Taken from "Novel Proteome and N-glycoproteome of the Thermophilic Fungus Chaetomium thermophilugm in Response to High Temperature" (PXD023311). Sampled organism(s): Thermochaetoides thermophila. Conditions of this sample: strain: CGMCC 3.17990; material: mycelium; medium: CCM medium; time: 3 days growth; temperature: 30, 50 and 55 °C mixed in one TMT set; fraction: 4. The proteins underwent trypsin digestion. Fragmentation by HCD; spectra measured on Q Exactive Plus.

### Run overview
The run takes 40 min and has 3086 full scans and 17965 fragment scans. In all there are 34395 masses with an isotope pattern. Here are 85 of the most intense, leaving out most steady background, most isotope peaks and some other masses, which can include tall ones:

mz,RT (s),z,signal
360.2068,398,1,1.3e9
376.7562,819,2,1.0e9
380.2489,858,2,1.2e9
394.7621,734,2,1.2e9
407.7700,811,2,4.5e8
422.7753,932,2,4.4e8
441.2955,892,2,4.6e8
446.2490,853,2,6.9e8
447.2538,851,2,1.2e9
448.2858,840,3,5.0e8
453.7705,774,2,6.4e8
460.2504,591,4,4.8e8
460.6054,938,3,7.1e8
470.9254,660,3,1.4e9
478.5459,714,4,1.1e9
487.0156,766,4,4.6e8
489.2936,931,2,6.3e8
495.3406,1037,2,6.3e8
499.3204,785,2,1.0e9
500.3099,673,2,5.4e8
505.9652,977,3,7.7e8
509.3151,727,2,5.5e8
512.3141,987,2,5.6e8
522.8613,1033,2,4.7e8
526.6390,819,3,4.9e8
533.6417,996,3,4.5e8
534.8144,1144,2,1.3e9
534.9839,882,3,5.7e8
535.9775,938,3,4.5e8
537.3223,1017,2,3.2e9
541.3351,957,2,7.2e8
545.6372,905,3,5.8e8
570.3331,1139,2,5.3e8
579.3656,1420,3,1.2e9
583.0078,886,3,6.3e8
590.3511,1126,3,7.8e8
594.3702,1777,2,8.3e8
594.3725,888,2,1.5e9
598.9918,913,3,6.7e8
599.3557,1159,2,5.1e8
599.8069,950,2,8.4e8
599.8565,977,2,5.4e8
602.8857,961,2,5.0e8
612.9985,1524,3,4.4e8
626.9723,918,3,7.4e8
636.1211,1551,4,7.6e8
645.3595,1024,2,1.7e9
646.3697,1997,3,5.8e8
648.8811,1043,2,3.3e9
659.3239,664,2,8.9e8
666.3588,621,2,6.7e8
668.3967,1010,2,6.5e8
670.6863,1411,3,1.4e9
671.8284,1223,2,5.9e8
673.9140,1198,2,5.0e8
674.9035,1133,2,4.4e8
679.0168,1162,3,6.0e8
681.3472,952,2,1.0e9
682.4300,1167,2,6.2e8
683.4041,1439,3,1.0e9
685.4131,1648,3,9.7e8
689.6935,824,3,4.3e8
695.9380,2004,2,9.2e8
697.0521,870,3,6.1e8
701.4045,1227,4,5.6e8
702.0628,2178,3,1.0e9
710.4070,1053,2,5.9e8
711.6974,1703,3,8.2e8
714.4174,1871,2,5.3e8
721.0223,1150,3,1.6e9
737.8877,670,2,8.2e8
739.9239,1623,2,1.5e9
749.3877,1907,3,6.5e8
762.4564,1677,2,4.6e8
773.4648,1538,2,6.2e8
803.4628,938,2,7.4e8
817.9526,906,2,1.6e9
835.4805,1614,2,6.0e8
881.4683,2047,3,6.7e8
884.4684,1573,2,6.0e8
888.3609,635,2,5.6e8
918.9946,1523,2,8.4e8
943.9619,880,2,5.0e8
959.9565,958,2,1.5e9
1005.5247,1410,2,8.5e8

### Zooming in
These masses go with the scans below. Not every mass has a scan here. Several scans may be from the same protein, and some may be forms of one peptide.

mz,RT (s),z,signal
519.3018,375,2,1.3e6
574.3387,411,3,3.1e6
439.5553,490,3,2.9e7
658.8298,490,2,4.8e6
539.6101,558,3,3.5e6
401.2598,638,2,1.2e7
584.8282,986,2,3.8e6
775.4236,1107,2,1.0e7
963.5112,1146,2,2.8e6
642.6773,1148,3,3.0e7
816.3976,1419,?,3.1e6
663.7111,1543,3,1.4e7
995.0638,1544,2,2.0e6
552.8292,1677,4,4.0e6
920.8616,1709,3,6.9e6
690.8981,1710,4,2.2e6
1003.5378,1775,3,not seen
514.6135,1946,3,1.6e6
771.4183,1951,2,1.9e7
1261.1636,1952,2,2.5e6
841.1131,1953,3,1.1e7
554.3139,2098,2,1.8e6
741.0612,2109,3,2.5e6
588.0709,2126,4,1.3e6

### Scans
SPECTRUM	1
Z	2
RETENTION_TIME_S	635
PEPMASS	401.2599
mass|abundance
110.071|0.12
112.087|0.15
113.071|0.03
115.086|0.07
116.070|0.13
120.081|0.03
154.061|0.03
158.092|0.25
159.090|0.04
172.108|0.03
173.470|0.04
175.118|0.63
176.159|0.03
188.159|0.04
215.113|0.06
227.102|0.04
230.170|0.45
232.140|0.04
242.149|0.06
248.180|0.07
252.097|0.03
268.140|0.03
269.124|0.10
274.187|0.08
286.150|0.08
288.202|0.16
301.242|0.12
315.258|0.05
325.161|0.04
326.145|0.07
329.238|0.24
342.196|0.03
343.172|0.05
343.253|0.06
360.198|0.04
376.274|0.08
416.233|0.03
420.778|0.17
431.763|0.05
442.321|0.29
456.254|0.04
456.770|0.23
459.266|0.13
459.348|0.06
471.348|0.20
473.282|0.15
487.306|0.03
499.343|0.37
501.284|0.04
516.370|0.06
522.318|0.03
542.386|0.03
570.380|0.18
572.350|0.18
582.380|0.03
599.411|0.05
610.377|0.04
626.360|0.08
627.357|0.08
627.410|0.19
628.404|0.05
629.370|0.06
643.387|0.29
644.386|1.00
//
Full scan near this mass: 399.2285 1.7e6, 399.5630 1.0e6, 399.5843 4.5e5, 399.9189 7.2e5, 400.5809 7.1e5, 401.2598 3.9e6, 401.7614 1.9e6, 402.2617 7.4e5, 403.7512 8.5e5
Interpreted peaks: no ion series assigned
Suggested sequence: unassigned

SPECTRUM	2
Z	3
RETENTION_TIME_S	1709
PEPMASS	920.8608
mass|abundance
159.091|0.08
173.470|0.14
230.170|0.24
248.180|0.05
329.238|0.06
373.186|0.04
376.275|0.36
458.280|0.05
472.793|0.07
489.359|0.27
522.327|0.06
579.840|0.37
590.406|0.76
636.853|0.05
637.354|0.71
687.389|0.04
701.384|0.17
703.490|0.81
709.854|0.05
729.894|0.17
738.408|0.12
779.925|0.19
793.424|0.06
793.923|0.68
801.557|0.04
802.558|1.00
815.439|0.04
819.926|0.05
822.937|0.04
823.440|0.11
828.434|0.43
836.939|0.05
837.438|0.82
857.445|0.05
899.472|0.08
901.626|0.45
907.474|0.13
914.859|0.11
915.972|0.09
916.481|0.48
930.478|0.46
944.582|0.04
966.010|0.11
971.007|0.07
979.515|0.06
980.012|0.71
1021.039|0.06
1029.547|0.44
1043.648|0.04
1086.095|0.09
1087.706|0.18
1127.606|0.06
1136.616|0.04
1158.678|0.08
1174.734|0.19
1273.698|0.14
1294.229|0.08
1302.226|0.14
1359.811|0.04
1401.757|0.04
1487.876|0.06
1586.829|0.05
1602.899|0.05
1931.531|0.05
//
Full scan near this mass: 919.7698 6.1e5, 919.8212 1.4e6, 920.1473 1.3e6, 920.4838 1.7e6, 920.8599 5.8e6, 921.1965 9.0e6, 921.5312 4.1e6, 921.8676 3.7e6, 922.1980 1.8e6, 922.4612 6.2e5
Interpreted peaks: y5 (802.558); b11²⁺ (837.438); y4 (703.490); y3 (590.406); b13²⁺ (980.012); b7²⁺ (637.354); b10²⁺ (793.923); b12²⁺ (930.478); y6 (901.626); b14²⁺ (1029.547); b11-H2O²⁺ (828.434); b6²⁺ (579.840); y1 (376.275); y2 (489.359); whole tag (230.170); y8 (1174.734); y7 (1087.706); b8²⁺ (701.384); b9²⁺ (729.894); b7 (1273.698); p-H2O³⁺ (914.859); b15²⁺ (1086.095); b6 (1158.678); immonium W (159.091); b4²⁺ (472.793); b13-H2O²⁺ (971.007); b16-H2O²⁺ (1127.606); y11 (1487.876); b1 (329.238); b14-NH3²⁺ (1021.039); b5²⁺ (522.327); b2 (458.280); b10 (1586.829); y12 (1602.899); y10 (1359.811); b8 (1401.757); b4 (944.582); b16²⁺ (1136.616); int SWV (373.186); b5 (1043.648)
Suggested sequence: [+229.1629]-VEK[+229.1629]EVDDQGQSWVVITLK[+229.1629] - secure

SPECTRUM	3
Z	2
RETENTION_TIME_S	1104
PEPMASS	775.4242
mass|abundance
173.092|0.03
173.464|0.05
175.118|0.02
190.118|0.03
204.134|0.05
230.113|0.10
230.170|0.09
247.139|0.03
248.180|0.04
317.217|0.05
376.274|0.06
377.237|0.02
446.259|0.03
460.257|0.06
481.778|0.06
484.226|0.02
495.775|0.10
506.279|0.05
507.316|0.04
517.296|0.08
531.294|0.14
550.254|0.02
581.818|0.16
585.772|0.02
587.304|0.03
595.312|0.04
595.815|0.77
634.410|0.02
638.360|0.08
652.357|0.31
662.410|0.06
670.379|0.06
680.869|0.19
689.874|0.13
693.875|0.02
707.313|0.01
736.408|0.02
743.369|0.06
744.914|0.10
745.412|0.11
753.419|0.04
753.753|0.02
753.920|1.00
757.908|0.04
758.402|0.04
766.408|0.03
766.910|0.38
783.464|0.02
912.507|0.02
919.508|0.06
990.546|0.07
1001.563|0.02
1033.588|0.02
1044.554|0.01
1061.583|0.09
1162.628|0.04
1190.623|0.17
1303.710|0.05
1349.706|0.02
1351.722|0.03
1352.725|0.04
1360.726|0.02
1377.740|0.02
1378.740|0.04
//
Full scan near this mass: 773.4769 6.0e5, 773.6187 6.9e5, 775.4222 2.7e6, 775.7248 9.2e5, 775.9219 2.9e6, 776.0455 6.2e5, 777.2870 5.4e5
Interpreted peaks: no ion series assigned
Suggested sequence: unidentified

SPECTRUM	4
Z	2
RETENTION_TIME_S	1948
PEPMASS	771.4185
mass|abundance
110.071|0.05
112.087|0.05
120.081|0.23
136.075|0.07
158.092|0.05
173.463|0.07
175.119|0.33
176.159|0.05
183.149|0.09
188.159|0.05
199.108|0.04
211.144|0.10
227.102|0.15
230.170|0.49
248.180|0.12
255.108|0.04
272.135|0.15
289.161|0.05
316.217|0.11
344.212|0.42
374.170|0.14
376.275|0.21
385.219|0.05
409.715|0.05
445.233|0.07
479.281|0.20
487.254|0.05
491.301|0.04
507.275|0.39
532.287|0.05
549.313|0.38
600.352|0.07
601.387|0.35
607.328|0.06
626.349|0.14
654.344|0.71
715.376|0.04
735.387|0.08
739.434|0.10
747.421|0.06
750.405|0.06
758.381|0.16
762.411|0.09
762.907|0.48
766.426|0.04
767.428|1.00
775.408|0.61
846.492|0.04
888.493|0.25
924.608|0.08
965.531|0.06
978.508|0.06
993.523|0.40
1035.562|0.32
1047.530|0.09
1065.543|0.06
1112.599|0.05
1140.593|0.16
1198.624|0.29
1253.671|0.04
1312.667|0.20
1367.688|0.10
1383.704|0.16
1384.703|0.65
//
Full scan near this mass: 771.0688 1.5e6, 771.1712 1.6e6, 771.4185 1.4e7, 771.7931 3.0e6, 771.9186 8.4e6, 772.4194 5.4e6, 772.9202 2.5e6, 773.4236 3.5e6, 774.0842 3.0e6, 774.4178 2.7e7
Interpreted peaks: b4 (767.428); b3 (654.344); y6 (775.408); whole tag (230.170); p-NH3²⁺ (762.907); b1 (344.212); b6 (993.523); b2 (507.275); y4 (549.313); y1 (175.119); y8 (1035.562); y9 (1198.624); y7 (888.493); immonium F (120.081); a2 (479.281); b7 (1140.593); y6-NH3 (758.381); int PE (227.102); y2-NH3 (272.135); a3 (626.349); int PEF (374.170); a1 (316.217); a4 (739.434); int LP (211.144); p-H2O²⁺ (762.411); int LP-CO (183.149); immonium Y (136.075); b4-NH3 (750.405); a6 (965.531); y2 (289.161); a7 (1112.599); immonium R-NH3 (112.087); y4-NH3 (532.287); int FLPE (487.254); y3-NH3 (385.219); y1-NH3 (158.092); b8 (1253.671); int PE-CO (199.108)
Suggested sequence: [+229.1629]-NYFLPEFLNR - secure

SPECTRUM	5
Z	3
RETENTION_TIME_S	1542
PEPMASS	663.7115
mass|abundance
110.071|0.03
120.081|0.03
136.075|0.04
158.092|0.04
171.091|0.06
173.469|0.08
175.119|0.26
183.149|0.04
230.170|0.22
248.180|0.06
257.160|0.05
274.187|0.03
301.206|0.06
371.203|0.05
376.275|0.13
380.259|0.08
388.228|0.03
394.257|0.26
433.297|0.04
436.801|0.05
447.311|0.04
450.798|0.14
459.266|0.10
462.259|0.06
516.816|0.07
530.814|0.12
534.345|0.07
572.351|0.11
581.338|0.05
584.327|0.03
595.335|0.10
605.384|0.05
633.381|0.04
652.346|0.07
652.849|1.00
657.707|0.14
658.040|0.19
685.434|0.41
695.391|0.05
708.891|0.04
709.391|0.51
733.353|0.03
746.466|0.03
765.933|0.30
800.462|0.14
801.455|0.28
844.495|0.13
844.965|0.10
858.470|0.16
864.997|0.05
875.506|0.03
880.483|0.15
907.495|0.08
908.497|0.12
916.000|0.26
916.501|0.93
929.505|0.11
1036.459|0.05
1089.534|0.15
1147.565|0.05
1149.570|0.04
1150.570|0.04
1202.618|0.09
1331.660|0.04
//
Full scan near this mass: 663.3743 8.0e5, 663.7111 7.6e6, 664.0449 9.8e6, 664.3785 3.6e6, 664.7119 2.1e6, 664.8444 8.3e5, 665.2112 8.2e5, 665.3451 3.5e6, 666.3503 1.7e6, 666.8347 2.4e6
Interpreted peaks: b7²⁺ (652.849); b8²⁺ (709.391); y6 (685.434); b9²⁺ (765.933); b10²⁺ (801.455); y1 (175.119); b3²⁺ (394.257); whole tag (230.170); p-NH3³⁺ (658.040); b11²⁺ (858.470); y9 (1089.534); p-H2O³⁺ (657.707); y7 (800.462); b4²⁺ (450.798); b5²⁺ (530.814); y5 (572.351); y8 (929.505); y4 (459.266); y12²⁺ (844.965); b6²⁺ (595.335); y10 (1202.618); b1 (301.206); y3-NH3 (371.203); y2-NH3 (257.160); y11 (1331.660); y1-NH3 (158.092); y2 (274.187); y3 (388.228)
Suggested sequence: [+229.1629]-AK[+229.1629]ELC[+57.0215]EDLLANVR - secure

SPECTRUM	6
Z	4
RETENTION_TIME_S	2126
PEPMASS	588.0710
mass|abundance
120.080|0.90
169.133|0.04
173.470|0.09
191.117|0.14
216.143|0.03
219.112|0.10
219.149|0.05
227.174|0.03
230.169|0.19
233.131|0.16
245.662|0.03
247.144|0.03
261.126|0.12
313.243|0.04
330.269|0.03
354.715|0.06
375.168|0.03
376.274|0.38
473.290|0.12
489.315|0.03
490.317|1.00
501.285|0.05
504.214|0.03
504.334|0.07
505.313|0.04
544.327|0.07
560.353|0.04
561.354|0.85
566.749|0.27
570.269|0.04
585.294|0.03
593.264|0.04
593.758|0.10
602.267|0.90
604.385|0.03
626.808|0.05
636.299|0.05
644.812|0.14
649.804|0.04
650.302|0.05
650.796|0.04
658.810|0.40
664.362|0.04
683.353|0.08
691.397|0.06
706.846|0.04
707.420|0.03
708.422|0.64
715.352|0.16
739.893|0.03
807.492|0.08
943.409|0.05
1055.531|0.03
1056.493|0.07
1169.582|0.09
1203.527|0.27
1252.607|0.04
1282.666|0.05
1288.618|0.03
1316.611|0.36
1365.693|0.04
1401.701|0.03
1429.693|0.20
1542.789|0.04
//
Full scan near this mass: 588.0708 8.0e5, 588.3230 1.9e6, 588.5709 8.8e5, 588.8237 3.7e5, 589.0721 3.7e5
Interpreted peaks: y2 (490.317); b10²⁺ (602.267); immonium F (120.080); y3 (561.354); y4 (708.422); b11²⁺ (658.810); y1 (376.274); b11 (1316.611); b10 (1203.527); b9²⁺ (566.749); b12 (1429.693); whole tag (230.169); b12²⁺ (715.352); a2 (233.131); int FA-CO (191.117); y2-NH3 (473.290); b2 (261.126); b10-NH3²⁺ (593.758); int FA (219.112); y5 (807.492); y3-NH3 (544.327); y4-NH3 (691.397); y4²⁺ (354.715); int VF-CO (219.149); b11-NH3²⁺ (650.302); b10-H2O²⁺ (593.264); b12-CH4SO (1365.693); b11-CH4SO (1252.607); b11-H2O²⁺ (649.804); b13 (1542.789); int VF (247.144); b3 (375.168); b4 (504.214); y2²⁺ (245.662); int LL (227.174); a12 (1401.701); a11 (1288.618)
Suggested sequence: M[+15.9949]LNEDELRDALLLVFANK[+229.1629] - secure

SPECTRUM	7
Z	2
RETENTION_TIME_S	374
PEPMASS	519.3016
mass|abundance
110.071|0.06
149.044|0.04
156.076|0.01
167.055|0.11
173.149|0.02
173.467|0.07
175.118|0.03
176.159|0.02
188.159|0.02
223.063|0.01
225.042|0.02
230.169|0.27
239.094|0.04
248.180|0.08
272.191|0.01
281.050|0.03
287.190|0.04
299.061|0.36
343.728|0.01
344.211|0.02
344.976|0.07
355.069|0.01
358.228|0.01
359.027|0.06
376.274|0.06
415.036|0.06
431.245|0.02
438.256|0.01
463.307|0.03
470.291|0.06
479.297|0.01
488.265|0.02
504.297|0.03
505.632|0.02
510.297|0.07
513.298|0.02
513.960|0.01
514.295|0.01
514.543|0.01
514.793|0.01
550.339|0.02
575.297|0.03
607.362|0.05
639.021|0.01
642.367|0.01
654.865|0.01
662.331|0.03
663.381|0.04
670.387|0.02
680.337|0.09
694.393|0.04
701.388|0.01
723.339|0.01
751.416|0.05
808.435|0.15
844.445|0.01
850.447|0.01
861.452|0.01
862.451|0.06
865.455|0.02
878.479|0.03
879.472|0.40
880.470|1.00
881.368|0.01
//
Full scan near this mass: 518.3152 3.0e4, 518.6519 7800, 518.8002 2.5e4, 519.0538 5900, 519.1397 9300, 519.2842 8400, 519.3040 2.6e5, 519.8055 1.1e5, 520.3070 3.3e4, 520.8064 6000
Interpreted peaks: whole tag (230.169); p-H2O²⁺ (510.297); y1 (376.274); y4 (607.362); y6 (751.416); b1 (287.190); y5 (694.393); b6 (662.331); b5 (575.297); y2 (463.307); b3 (431.245); y3 (550.339); b4 (488.265); b2 (344.211)
Suggested sequence: [+229.1629]-GGSGSSK[+229.1629] - probable

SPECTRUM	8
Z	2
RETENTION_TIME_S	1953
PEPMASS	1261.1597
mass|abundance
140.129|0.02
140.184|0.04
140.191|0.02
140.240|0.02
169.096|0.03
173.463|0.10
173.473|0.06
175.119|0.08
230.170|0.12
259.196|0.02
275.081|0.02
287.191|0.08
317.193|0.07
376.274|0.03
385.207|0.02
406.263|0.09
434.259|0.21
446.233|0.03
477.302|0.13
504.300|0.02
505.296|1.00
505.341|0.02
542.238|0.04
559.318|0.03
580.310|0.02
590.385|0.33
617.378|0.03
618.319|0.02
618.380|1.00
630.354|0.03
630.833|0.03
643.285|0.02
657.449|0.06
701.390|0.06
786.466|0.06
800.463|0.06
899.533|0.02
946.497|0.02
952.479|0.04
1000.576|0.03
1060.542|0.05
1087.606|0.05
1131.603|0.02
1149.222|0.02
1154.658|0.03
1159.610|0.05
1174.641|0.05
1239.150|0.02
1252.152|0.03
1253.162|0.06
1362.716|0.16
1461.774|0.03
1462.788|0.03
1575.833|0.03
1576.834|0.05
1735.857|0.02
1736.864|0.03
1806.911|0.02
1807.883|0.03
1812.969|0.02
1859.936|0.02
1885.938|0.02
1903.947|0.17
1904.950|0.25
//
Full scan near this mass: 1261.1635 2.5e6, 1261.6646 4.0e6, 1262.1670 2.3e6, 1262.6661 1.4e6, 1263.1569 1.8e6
Interpreted peaks: b3 (505.296); b4 (618.380); a4 (590.385); y19 13C (1904.950); b2 (434.259); y19 (1903.947); y14 (1362.716); a3 (477.302); whole tag (230.170); a2 (406.263); b1 (287.191); y1 (175.119); y3 (317.193); y8 (800.463); y7 (701.390); b6 (786.466); b9 (1159.610); b8 (1060.542); y16 13C (1576.834); y12 (1174.641); y11 (1087.606); int PAC[+57.0215]NV (542.238); y19²⁺ (952.479); y15 13C (1462.788); y6 (630.354); y17 13C (1736.864); p-H2O²⁺ (1252.152); y15 (1461.774); y10 (1000.576); y16 (1575.833); int PA (169.096); y4 (446.233); y5 (559.318); y9 (899.533); y17 (1735.857); int PAC[+57.0215]NVT (643.285); y18 (1806.911); y19-H2O (1885.938); int C[+57.0215]N (275.081); a1 (259.196); b7 (946.497); int AALE (385.207)
Suggested sequence: [+229.1629]-GFAIPAC[+57.0215]NVTSSSTVVAALEAAR - secure

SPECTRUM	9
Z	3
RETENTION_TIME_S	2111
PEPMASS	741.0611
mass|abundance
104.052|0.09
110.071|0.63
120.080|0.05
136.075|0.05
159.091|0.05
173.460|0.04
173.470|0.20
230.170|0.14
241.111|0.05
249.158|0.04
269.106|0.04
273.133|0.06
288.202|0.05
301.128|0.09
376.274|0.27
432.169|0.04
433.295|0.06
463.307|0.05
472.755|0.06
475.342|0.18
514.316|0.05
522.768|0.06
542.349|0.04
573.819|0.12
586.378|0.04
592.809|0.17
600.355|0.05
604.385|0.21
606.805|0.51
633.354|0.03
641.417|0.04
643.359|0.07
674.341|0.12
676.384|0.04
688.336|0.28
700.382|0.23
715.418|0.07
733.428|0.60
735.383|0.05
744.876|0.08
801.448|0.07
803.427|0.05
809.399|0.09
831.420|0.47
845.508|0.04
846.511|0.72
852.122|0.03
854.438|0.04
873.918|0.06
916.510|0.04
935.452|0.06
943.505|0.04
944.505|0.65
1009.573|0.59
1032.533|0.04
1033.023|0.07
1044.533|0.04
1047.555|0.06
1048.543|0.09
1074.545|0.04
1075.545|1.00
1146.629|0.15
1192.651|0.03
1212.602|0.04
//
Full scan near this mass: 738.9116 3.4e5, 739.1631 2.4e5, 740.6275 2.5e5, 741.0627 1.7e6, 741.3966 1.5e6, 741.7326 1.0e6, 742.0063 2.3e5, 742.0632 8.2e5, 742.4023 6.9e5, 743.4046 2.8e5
Interpreted peaks: b8 (1075.545); y5 (846.511); b7 (944.505); immonium H (110.071); y4 (733.428); y6 (1009.573); b9²⁺ (606.805); b6 (831.420); b10²⁺ (688.336); y1 (376.274); b5 (700.382); y3 (604.385); y2 (475.342); y7 (1146.629); whole tag (230.170); y7²⁺ (573.819); int HY (301.128); immonium M (104.052); b12²⁺ (809.399); b11²⁺ (744.876); y4-H2O (715.418); b4 (643.359); b13²⁺ (873.918); a8 (1047.555); int HY-CO (273.133); b3 (514.316); a6 (803.427); p-NH3³⁺ (735.383); immonium Y (136.075); int MH-CO (241.111); y3-H2O (586.378); int MH (269.106); b9 (1212.602); y12²⁺ (854.438); a7 (916.510); int MHY (432.169)
Suggested sequence: [+229.1629]-NGIEGMLMHYIEEVK[+229.1629] - secure

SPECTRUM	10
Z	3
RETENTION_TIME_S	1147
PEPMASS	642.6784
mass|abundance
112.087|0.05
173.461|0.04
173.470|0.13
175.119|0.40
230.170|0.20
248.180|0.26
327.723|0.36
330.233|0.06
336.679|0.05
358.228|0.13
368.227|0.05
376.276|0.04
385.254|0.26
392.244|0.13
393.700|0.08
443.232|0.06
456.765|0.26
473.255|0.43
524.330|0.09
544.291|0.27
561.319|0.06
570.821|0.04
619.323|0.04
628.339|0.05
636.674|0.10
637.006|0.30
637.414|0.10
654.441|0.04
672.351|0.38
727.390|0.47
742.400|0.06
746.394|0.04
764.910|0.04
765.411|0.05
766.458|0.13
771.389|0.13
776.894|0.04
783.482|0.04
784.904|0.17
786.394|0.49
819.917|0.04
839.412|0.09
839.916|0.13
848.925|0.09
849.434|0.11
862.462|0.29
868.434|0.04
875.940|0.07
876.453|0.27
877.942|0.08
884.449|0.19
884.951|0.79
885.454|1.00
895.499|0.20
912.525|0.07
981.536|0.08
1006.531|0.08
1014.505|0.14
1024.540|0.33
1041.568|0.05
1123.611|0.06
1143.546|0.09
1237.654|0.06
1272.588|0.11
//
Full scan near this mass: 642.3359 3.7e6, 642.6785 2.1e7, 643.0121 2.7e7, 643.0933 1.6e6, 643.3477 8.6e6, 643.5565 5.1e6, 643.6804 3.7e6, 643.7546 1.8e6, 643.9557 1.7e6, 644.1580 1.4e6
Interpreted peaks: b6 (885.454); b5 (786.394); y12²⁺ (727.390); b2 (473.255); y1 (175.119); b4 (672.351); y5²⁺ (327.723); y8-NH3 (1024.540); p-NH3³⁺ (637.006); b13²⁺ (876.453); b3 (544.291); y3 (385.254); y7²⁺ (456.765); y7-NH3 (895.499); whole tag (230.170); y13²⁺ (784.904); b7 (1014.505); y6²⁺ (392.244); y6-NH3 (766.458); b11²⁺ (771.389); b1 (358.228); b9 (1272.588); y5-NH3 (637.414); p-H2O³⁺ (636.674); y4-NH3 (524.330); b8 (1143.546); y7 (912.525); y10-NH3 (1237.654); a1 (330.233); y9-NH3 (1123.611); y3-NH3 (368.227); immonium R-NH3 (112.087); y8 (1041.568); y9²⁺ (570.821); y10-NH3²⁺ (619.323); y6 (783.482); b12²⁺ (819.917); b6-NH3 (868.434); y5 (654.441)
Suggested sequence: [+229.1629]-QDAQNVEEELRPLR - secure

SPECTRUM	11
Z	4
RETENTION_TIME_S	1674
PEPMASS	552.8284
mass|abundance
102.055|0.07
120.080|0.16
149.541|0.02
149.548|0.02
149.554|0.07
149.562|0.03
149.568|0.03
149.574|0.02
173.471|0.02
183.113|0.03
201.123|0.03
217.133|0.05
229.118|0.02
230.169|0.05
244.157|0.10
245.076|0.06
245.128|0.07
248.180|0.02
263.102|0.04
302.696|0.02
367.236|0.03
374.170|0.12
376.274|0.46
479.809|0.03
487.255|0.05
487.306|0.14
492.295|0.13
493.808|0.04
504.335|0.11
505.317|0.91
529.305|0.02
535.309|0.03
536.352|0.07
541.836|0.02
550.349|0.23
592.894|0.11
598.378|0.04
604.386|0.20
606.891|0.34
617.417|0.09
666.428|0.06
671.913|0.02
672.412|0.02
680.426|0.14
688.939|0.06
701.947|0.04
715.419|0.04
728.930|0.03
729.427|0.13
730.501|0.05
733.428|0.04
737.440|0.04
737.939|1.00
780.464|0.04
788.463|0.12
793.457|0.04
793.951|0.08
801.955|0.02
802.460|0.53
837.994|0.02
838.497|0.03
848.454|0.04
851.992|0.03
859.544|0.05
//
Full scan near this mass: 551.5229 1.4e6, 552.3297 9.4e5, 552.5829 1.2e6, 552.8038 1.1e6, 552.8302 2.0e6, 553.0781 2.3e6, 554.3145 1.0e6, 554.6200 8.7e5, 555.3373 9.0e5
Interpreted peaks: b10²⁺ (737.939); y2 (505.317); b11²⁺ (802.460); y1 (376.274); b8²⁺ (606.891); b7²⁺ (550.349); y3 (604.386); immonium F (120.080); y2-H2O (487.306); b9²⁺ (680.426); b10³⁺ (492.295); b10-NH3²⁺ (729.427); y2-H2O²⁺ (244.157); b11-NH3²⁺ (793.951); immonium E (102.055); int PF (245.128); int DE (245.076); whole tag (230.169); int PF-CO (217.133); y5 (848.454); y4 (733.428); b6²⁺ (493.808); int FD (263.102); b8-NH3²⁺ (598.378); y4-H2O (715.419); b11-H2O²⁺ (793.457); b11³⁺ (535.309); b10-H2O²⁺ (728.930); int SI-H2O (183.113); b12²⁺ (851.992); int SI (201.123); b7³⁺ (367.236); b7-NH3²⁺ (541.836); y3²⁺ (302.696); b9-NH3²⁺ 13C (672.412); int EV (229.118); b9-NH3²⁺ (671.913)
Suggested sequence: [+229.1629]-RRPFSILLFDEVEK[+229.1629] picked at isotope +1 - secure

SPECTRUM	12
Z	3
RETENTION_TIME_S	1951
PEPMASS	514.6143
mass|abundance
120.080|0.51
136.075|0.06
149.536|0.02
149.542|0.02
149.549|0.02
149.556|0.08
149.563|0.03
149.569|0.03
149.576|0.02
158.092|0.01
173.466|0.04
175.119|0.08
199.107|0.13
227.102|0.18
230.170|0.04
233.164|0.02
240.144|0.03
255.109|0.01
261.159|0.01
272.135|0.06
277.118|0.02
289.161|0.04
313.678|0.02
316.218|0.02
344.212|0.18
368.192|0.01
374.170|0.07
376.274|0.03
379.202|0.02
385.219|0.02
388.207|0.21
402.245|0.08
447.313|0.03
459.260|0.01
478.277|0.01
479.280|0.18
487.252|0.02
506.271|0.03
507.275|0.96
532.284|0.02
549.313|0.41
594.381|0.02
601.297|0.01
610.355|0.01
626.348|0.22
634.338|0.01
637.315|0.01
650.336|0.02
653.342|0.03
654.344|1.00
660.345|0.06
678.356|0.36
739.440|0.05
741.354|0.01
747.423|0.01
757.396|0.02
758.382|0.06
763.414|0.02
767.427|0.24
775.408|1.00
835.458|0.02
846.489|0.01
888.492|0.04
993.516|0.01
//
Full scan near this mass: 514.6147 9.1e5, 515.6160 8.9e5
The same neutral mass as scan 4, at another charge and at about the same time. Shared peaks include scan 4's b3, b4, b6, y1, y2, y4, y6 and y7.
Interpreted peaks: y6 (775.408); b3 (654.344); b2 (507.275); immonium F (120.080); y4 (549.313); y5 (678.356); b4 (767.427); a3 (626.348); y6²⁺ (388.207); b1 (344.212); a2 (479.280); int PE (227.102); int PE-CO (199.107); y1 (175.119); y3 (402.245); int PEF (374.170); y6-NH3 (758.382); y5-H2O (660.345); y2-NH3 (272.135); immonium Y (136.075); y7 (888.492); whole tag (230.170); y2 (289.161); y4-NH3 (532.284); int FLPE (487.252); y6-H2O²⁺ (379.202); a1 (316.218); int FL-CO (233.164); y6-H2O (757.396); y3-NH3 (385.219); int EF (277.118); b6 (993.516); int FL (261.159); int PEFLN (601.297); b3-NH3 (637.315); y1-NH3 (158.092)
Suggested sequence: [+229.1629]-NYFLPEFLNR - secure

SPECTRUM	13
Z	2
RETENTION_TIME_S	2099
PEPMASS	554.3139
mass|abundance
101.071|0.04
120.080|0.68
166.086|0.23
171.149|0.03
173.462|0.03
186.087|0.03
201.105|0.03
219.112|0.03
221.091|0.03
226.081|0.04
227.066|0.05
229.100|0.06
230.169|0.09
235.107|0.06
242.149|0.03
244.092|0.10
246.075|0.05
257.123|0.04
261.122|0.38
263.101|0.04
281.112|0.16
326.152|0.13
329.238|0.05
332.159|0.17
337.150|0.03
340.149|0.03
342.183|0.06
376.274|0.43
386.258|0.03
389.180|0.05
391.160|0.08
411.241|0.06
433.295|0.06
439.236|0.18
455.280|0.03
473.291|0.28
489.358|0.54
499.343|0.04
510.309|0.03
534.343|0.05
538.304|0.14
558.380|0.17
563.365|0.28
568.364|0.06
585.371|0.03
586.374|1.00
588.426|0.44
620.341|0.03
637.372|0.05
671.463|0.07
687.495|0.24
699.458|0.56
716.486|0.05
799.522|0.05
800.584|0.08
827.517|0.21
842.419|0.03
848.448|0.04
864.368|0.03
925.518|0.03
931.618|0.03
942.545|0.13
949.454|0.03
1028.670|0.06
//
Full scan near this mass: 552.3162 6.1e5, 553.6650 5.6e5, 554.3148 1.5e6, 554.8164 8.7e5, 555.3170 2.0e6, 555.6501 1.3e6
Interpreted peaks: b4 (586.374); immonium F (120.080); b5 (699.458); b3 (473.291); y1 (166.086); b6 (827.517); a4 (558.380); y2 (281.112); b7 (942.545); int QD (244.092); whole tag (230.169); y3-H2O (391.160); a5 (671.463); b4-H2O (568.364); b1 (329.238); a6 (799.522); y2-H2O (263.101); immonium Q (101.071); b3-H2O (455.280); int LQ (242.149); b7-NH3 (925.518); b2 (386.258)
Suggested sequence: [+229.1629]-VGSLLQDF - secure

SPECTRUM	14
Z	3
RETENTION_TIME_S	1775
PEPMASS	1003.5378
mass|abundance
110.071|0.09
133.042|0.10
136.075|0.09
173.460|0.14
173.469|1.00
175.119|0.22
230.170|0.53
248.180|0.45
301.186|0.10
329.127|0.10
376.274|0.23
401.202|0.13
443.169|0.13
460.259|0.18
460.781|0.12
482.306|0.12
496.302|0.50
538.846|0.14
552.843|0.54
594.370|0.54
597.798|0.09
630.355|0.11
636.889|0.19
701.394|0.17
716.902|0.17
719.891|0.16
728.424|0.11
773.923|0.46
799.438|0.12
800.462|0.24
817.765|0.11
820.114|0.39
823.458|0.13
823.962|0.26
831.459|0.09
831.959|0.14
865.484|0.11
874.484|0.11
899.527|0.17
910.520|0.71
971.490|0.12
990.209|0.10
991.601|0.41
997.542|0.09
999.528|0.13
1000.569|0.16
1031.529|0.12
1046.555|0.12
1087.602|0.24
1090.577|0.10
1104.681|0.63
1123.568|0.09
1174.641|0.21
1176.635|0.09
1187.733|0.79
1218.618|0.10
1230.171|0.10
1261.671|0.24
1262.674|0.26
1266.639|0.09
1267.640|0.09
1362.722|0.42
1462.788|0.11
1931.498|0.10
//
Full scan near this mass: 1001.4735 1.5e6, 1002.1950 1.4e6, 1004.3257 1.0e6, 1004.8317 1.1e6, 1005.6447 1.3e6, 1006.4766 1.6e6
Interpreted peaks: b6 (1104.681); b6²⁺ (552.843); whole tag (230.170); b5²⁺ (496.302); b10²⁺ (773.923); y14 (1362.722); b5 (991.601); y13 13C (1262.674); b11²⁺ 13C (823.962); y11 (1087.602); y13 (1261.671); y8 (800.462); y1 (175.119); y12 (1174.641); b8²⁺ (636.889); y7 (701.394); b9²⁺ (716.902); y9 (899.527); y10 (1000.569); b11²⁺ (823.458); int PAC[+57.0215]N (443.169); b4²⁺ (460.781); y6 (630.355); immonium C(cam) (133.042); int PAC[+57.0215] (329.127); p-NH3³⁺ (997.542)
Suggested sequence: [+229.1629]-EK[+229.1629]GFAIPAC[+57.0215]NVTSSSTVVAALEAAR picked at isotope +1 - uncertain / [+229.1629]-EK[+229.1629]GFAIPAC[+57.0215]N[+0.9840]VTSSSTVVAALEAAR - outside chance

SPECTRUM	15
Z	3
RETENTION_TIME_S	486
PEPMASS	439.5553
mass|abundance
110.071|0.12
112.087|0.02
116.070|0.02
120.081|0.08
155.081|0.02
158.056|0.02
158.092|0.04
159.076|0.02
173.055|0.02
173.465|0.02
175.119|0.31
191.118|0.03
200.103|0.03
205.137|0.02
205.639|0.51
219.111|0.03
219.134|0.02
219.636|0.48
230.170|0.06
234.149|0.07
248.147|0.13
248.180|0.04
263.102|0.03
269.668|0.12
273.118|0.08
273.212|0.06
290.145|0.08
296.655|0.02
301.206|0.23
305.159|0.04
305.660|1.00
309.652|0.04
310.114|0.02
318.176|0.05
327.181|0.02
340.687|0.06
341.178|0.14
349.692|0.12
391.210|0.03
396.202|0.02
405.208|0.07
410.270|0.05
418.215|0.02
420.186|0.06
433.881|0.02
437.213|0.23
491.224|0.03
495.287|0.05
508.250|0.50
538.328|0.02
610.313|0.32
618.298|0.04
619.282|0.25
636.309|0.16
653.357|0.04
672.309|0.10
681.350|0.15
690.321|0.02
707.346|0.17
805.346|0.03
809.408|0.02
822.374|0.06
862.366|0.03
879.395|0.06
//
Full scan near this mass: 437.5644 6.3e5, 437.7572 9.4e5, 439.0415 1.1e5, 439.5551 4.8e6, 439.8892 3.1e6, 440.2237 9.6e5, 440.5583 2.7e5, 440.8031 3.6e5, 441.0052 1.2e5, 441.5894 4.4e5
Interpreted peaks: b4²⁺ (305.660); y4 (508.250); b2²⁺ (219.636); b4 (610.313); y1 (175.119); y5-NH3 (619.282); b1 (301.206); y3 (437.213); y6 (707.346); y5 (636.309); b5 (681.350); b5²⁺ (341.178); b3²⁺ (248.147); immonium H (110.071); y2-NH3 (273.118); immonium F (120.081); y2 (290.145); b6²⁺ (405.208); whole tag (230.170); y8 (879.395); a1 (273.212); y7 (822.374); y3-NH3 (420.186); b3 (495.287); a2 (410.270); y5-H2O²⁺ (309.652); y5-H2O (618.298); y1-NH3 (158.092); a5 (653.357); int AQ (200.103); y4-NH3 (491.224); int FD (263.102); y8-NH3 (862.366); y3²⁺ (219.111); y7-NH3 (805.346); p-NH3³⁺ (433.881); b6-H2O²⁺ (396.202); int HGD (310.114); immonium R-NH3 (112.087); b4-H2O²⁺ (296.655); int GD (173.055); y6-NH3 (690.321); b6 (809.408)
Suggested sequence: [+229.1629]-AHGDAQAFDR - secure

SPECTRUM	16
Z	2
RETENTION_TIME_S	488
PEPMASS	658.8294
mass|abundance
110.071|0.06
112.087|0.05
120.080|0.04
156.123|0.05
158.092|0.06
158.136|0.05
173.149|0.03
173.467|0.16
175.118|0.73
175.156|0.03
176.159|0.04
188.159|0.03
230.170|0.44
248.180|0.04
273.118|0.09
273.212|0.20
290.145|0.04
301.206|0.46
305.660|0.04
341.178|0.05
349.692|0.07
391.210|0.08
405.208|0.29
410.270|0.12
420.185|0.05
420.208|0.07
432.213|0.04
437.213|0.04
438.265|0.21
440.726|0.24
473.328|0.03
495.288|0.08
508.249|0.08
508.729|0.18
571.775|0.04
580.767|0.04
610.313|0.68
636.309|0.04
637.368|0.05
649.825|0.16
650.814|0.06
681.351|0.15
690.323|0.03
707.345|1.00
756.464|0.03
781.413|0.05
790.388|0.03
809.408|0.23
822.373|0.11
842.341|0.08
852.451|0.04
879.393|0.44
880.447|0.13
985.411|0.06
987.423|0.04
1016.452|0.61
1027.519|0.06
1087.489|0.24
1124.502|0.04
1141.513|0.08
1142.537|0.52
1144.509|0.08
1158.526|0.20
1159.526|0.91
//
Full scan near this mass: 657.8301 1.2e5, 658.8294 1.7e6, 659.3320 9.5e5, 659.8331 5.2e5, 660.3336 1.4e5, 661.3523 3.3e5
The same neutral mass as scan 15, at another charge and at about the same time. Recurring here: scan 15's y1, y2, y3, y4, y5, y6, y7 and y8.
Interpreted peaks: y6 (707.345); y1 (175.118); b4 (610.313); y9 (1016.452); b9 (1142.537); b1 (301.206); y8 (879.393); whole tag (230.170); b6²⁺ (405.208); b7²⁺ (440.726); b6 (809.408); b2 (438.265); a1 (273.212); y9²⁺ (508.729); p-H2O²⁺ (649.825); b5 (681.351); b7 (880.447); a2 (410.270); y7 (822.373); y2-NH3 (273.118); b3 (495.288); y4 (508.249); immonium H (110.071); b8 (1027.519); y1-NH3 (158.092); y3-NH3 (420.185); b5²⁺ (341.178); a6 (781.413); immonium R-NH3 (112.087); y2 (290.145); b9²⁺ (571.775); y5 (636.309); b7-NH3²⁺ (432.213); a7 (852.451); immonium F (120.080); y3 (437.213); y6-NH3 (690.323)
Suggested sequence: [+229.1629]-AHGDAQAFDR - secure

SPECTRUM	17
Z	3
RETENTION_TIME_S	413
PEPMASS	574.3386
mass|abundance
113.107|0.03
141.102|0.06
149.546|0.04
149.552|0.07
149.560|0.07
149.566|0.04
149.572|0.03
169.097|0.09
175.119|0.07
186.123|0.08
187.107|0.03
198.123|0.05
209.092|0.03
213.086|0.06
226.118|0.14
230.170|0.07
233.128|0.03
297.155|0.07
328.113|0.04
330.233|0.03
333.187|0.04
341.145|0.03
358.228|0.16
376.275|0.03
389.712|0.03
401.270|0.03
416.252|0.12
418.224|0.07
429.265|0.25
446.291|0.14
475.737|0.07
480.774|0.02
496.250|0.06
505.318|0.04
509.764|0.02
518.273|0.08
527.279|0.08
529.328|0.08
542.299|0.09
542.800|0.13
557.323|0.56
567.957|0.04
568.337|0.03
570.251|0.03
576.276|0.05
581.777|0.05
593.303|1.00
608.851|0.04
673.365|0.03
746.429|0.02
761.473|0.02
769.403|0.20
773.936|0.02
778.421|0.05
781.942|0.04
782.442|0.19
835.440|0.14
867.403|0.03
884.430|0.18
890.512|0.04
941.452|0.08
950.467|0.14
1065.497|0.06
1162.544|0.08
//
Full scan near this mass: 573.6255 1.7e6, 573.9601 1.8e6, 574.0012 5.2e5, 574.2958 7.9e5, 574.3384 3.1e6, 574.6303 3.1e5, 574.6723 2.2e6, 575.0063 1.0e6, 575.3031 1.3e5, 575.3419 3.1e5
Interpreted peaks: no ion series assigned
Suggested sequence: unknown

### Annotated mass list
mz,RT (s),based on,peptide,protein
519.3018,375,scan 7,[+229.1629]-GGSGSSK[+229.1629],Fructose-bisphosphate aldolase (G0SD09)
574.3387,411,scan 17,unknown,-
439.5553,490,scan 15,[+229.1629]-AHGDAQAFDR,Putative heat shock protein (G0S4G4)
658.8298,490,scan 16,[+229.1629]-AHGDAQAFDR,Putative heat shock protein (G0S4G4)
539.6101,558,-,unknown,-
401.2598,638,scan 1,unknown,-
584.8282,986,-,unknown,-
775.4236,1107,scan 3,unknown,-
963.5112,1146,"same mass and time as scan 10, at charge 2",[+229.1629]-QDAQNVEEELRPLR,Putative heat shock protein (G0S4G4)
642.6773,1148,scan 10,[+229.1629]-QDAQNVEEELRPLR,Putative heat shock protein (G0S4G4)
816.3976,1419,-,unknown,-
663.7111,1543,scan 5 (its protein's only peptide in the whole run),[+229.1629]-AK[+229.1629]ELC[+57.0215]EDLLANVR,K Homology domain-containing protein (G0S047) (rests on one peptide)
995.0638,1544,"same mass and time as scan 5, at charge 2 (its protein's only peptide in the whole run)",[+229.1629]-AK[+229.1629]ELC[+57.0215]EDLLANVR,K Homology domain-containing protein (G0S047) (rests on one peptide)
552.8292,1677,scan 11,[+229.1629]-RRPFSILLFDEVEK[+229.1629] picked at isotope +1,Putative heat shock protein (G0S4G4)
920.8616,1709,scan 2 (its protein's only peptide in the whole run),[+229.1629]-VEK[+229.1629]EVDDQGQSWVVITLK[+229.1629],cyn1 (rests on one peptide)
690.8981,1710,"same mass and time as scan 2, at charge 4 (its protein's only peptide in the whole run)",[+229.1629]-VEK[+229.1629]EVDDQGQSWVVITLK[+229.1629],cyn1 (rests on one peptide)
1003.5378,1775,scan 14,[+229.1629]-EK[+229.1629]GFAIPAC[+57.0215]NVTSSSTVVAALEAAR picked at isotope +1 (uncertain),"Fructose-bisphosphate aldolase (G0SD09), if the peptide is right"
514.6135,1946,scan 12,[+229.1629]-NYFLPEFLNR,Putative heat shock protein (G0S4G4)
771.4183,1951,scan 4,[+229.1629]-NYFLPEFLNR,Putative heat shock protein (G0S4G4)
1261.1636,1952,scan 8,[+229.1629]-GFAIPAC[+57.0215]NVTSSSTVVAALEAAR,Fructose-bisphosphate aldolase (G0SD09)
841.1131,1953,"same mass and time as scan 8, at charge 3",[+229.1629]-GFAIPAC[+57.0215]NVTSSSTVVAALEAAR,Fructose-bisphosphate aldolase (G0SD09)
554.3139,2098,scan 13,[+229.1629]-VGSLLQDF,Fructose-bisphosphate aldolase (G0SD09)
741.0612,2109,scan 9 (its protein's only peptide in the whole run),[+229.1629]-NGIEGMLMHYIEEVK[+229.1629],Nifu-like protein (G0RZ94) (rests on one peptide)
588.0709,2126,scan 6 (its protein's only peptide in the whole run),M[+15.9949]LNEDELRDALLLVFANK[+229.1629],ADP-ribosylation factor (G0SCQ5) (rests on one peptide)

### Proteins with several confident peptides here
- Scans 4, 10, 11, 12, 15 and 16: 4 peptides of Putative heat shock protein (CTHT_0022720, G0S4G4, Chaetomium thermophilum). These scans cover residues 68-77, 464-477, 697-710 and 779-788 of its 926 residues.
- Scans 7, 8 and 13: 3 peptides of Fructose-bisphosphate aldolase (CTHT_0050360, G0SD09, Chaetomium thermophilum). These scans cover residues 30-52, 249-255 and 324-331 of its 337 residues. Scan 14 may belong here too.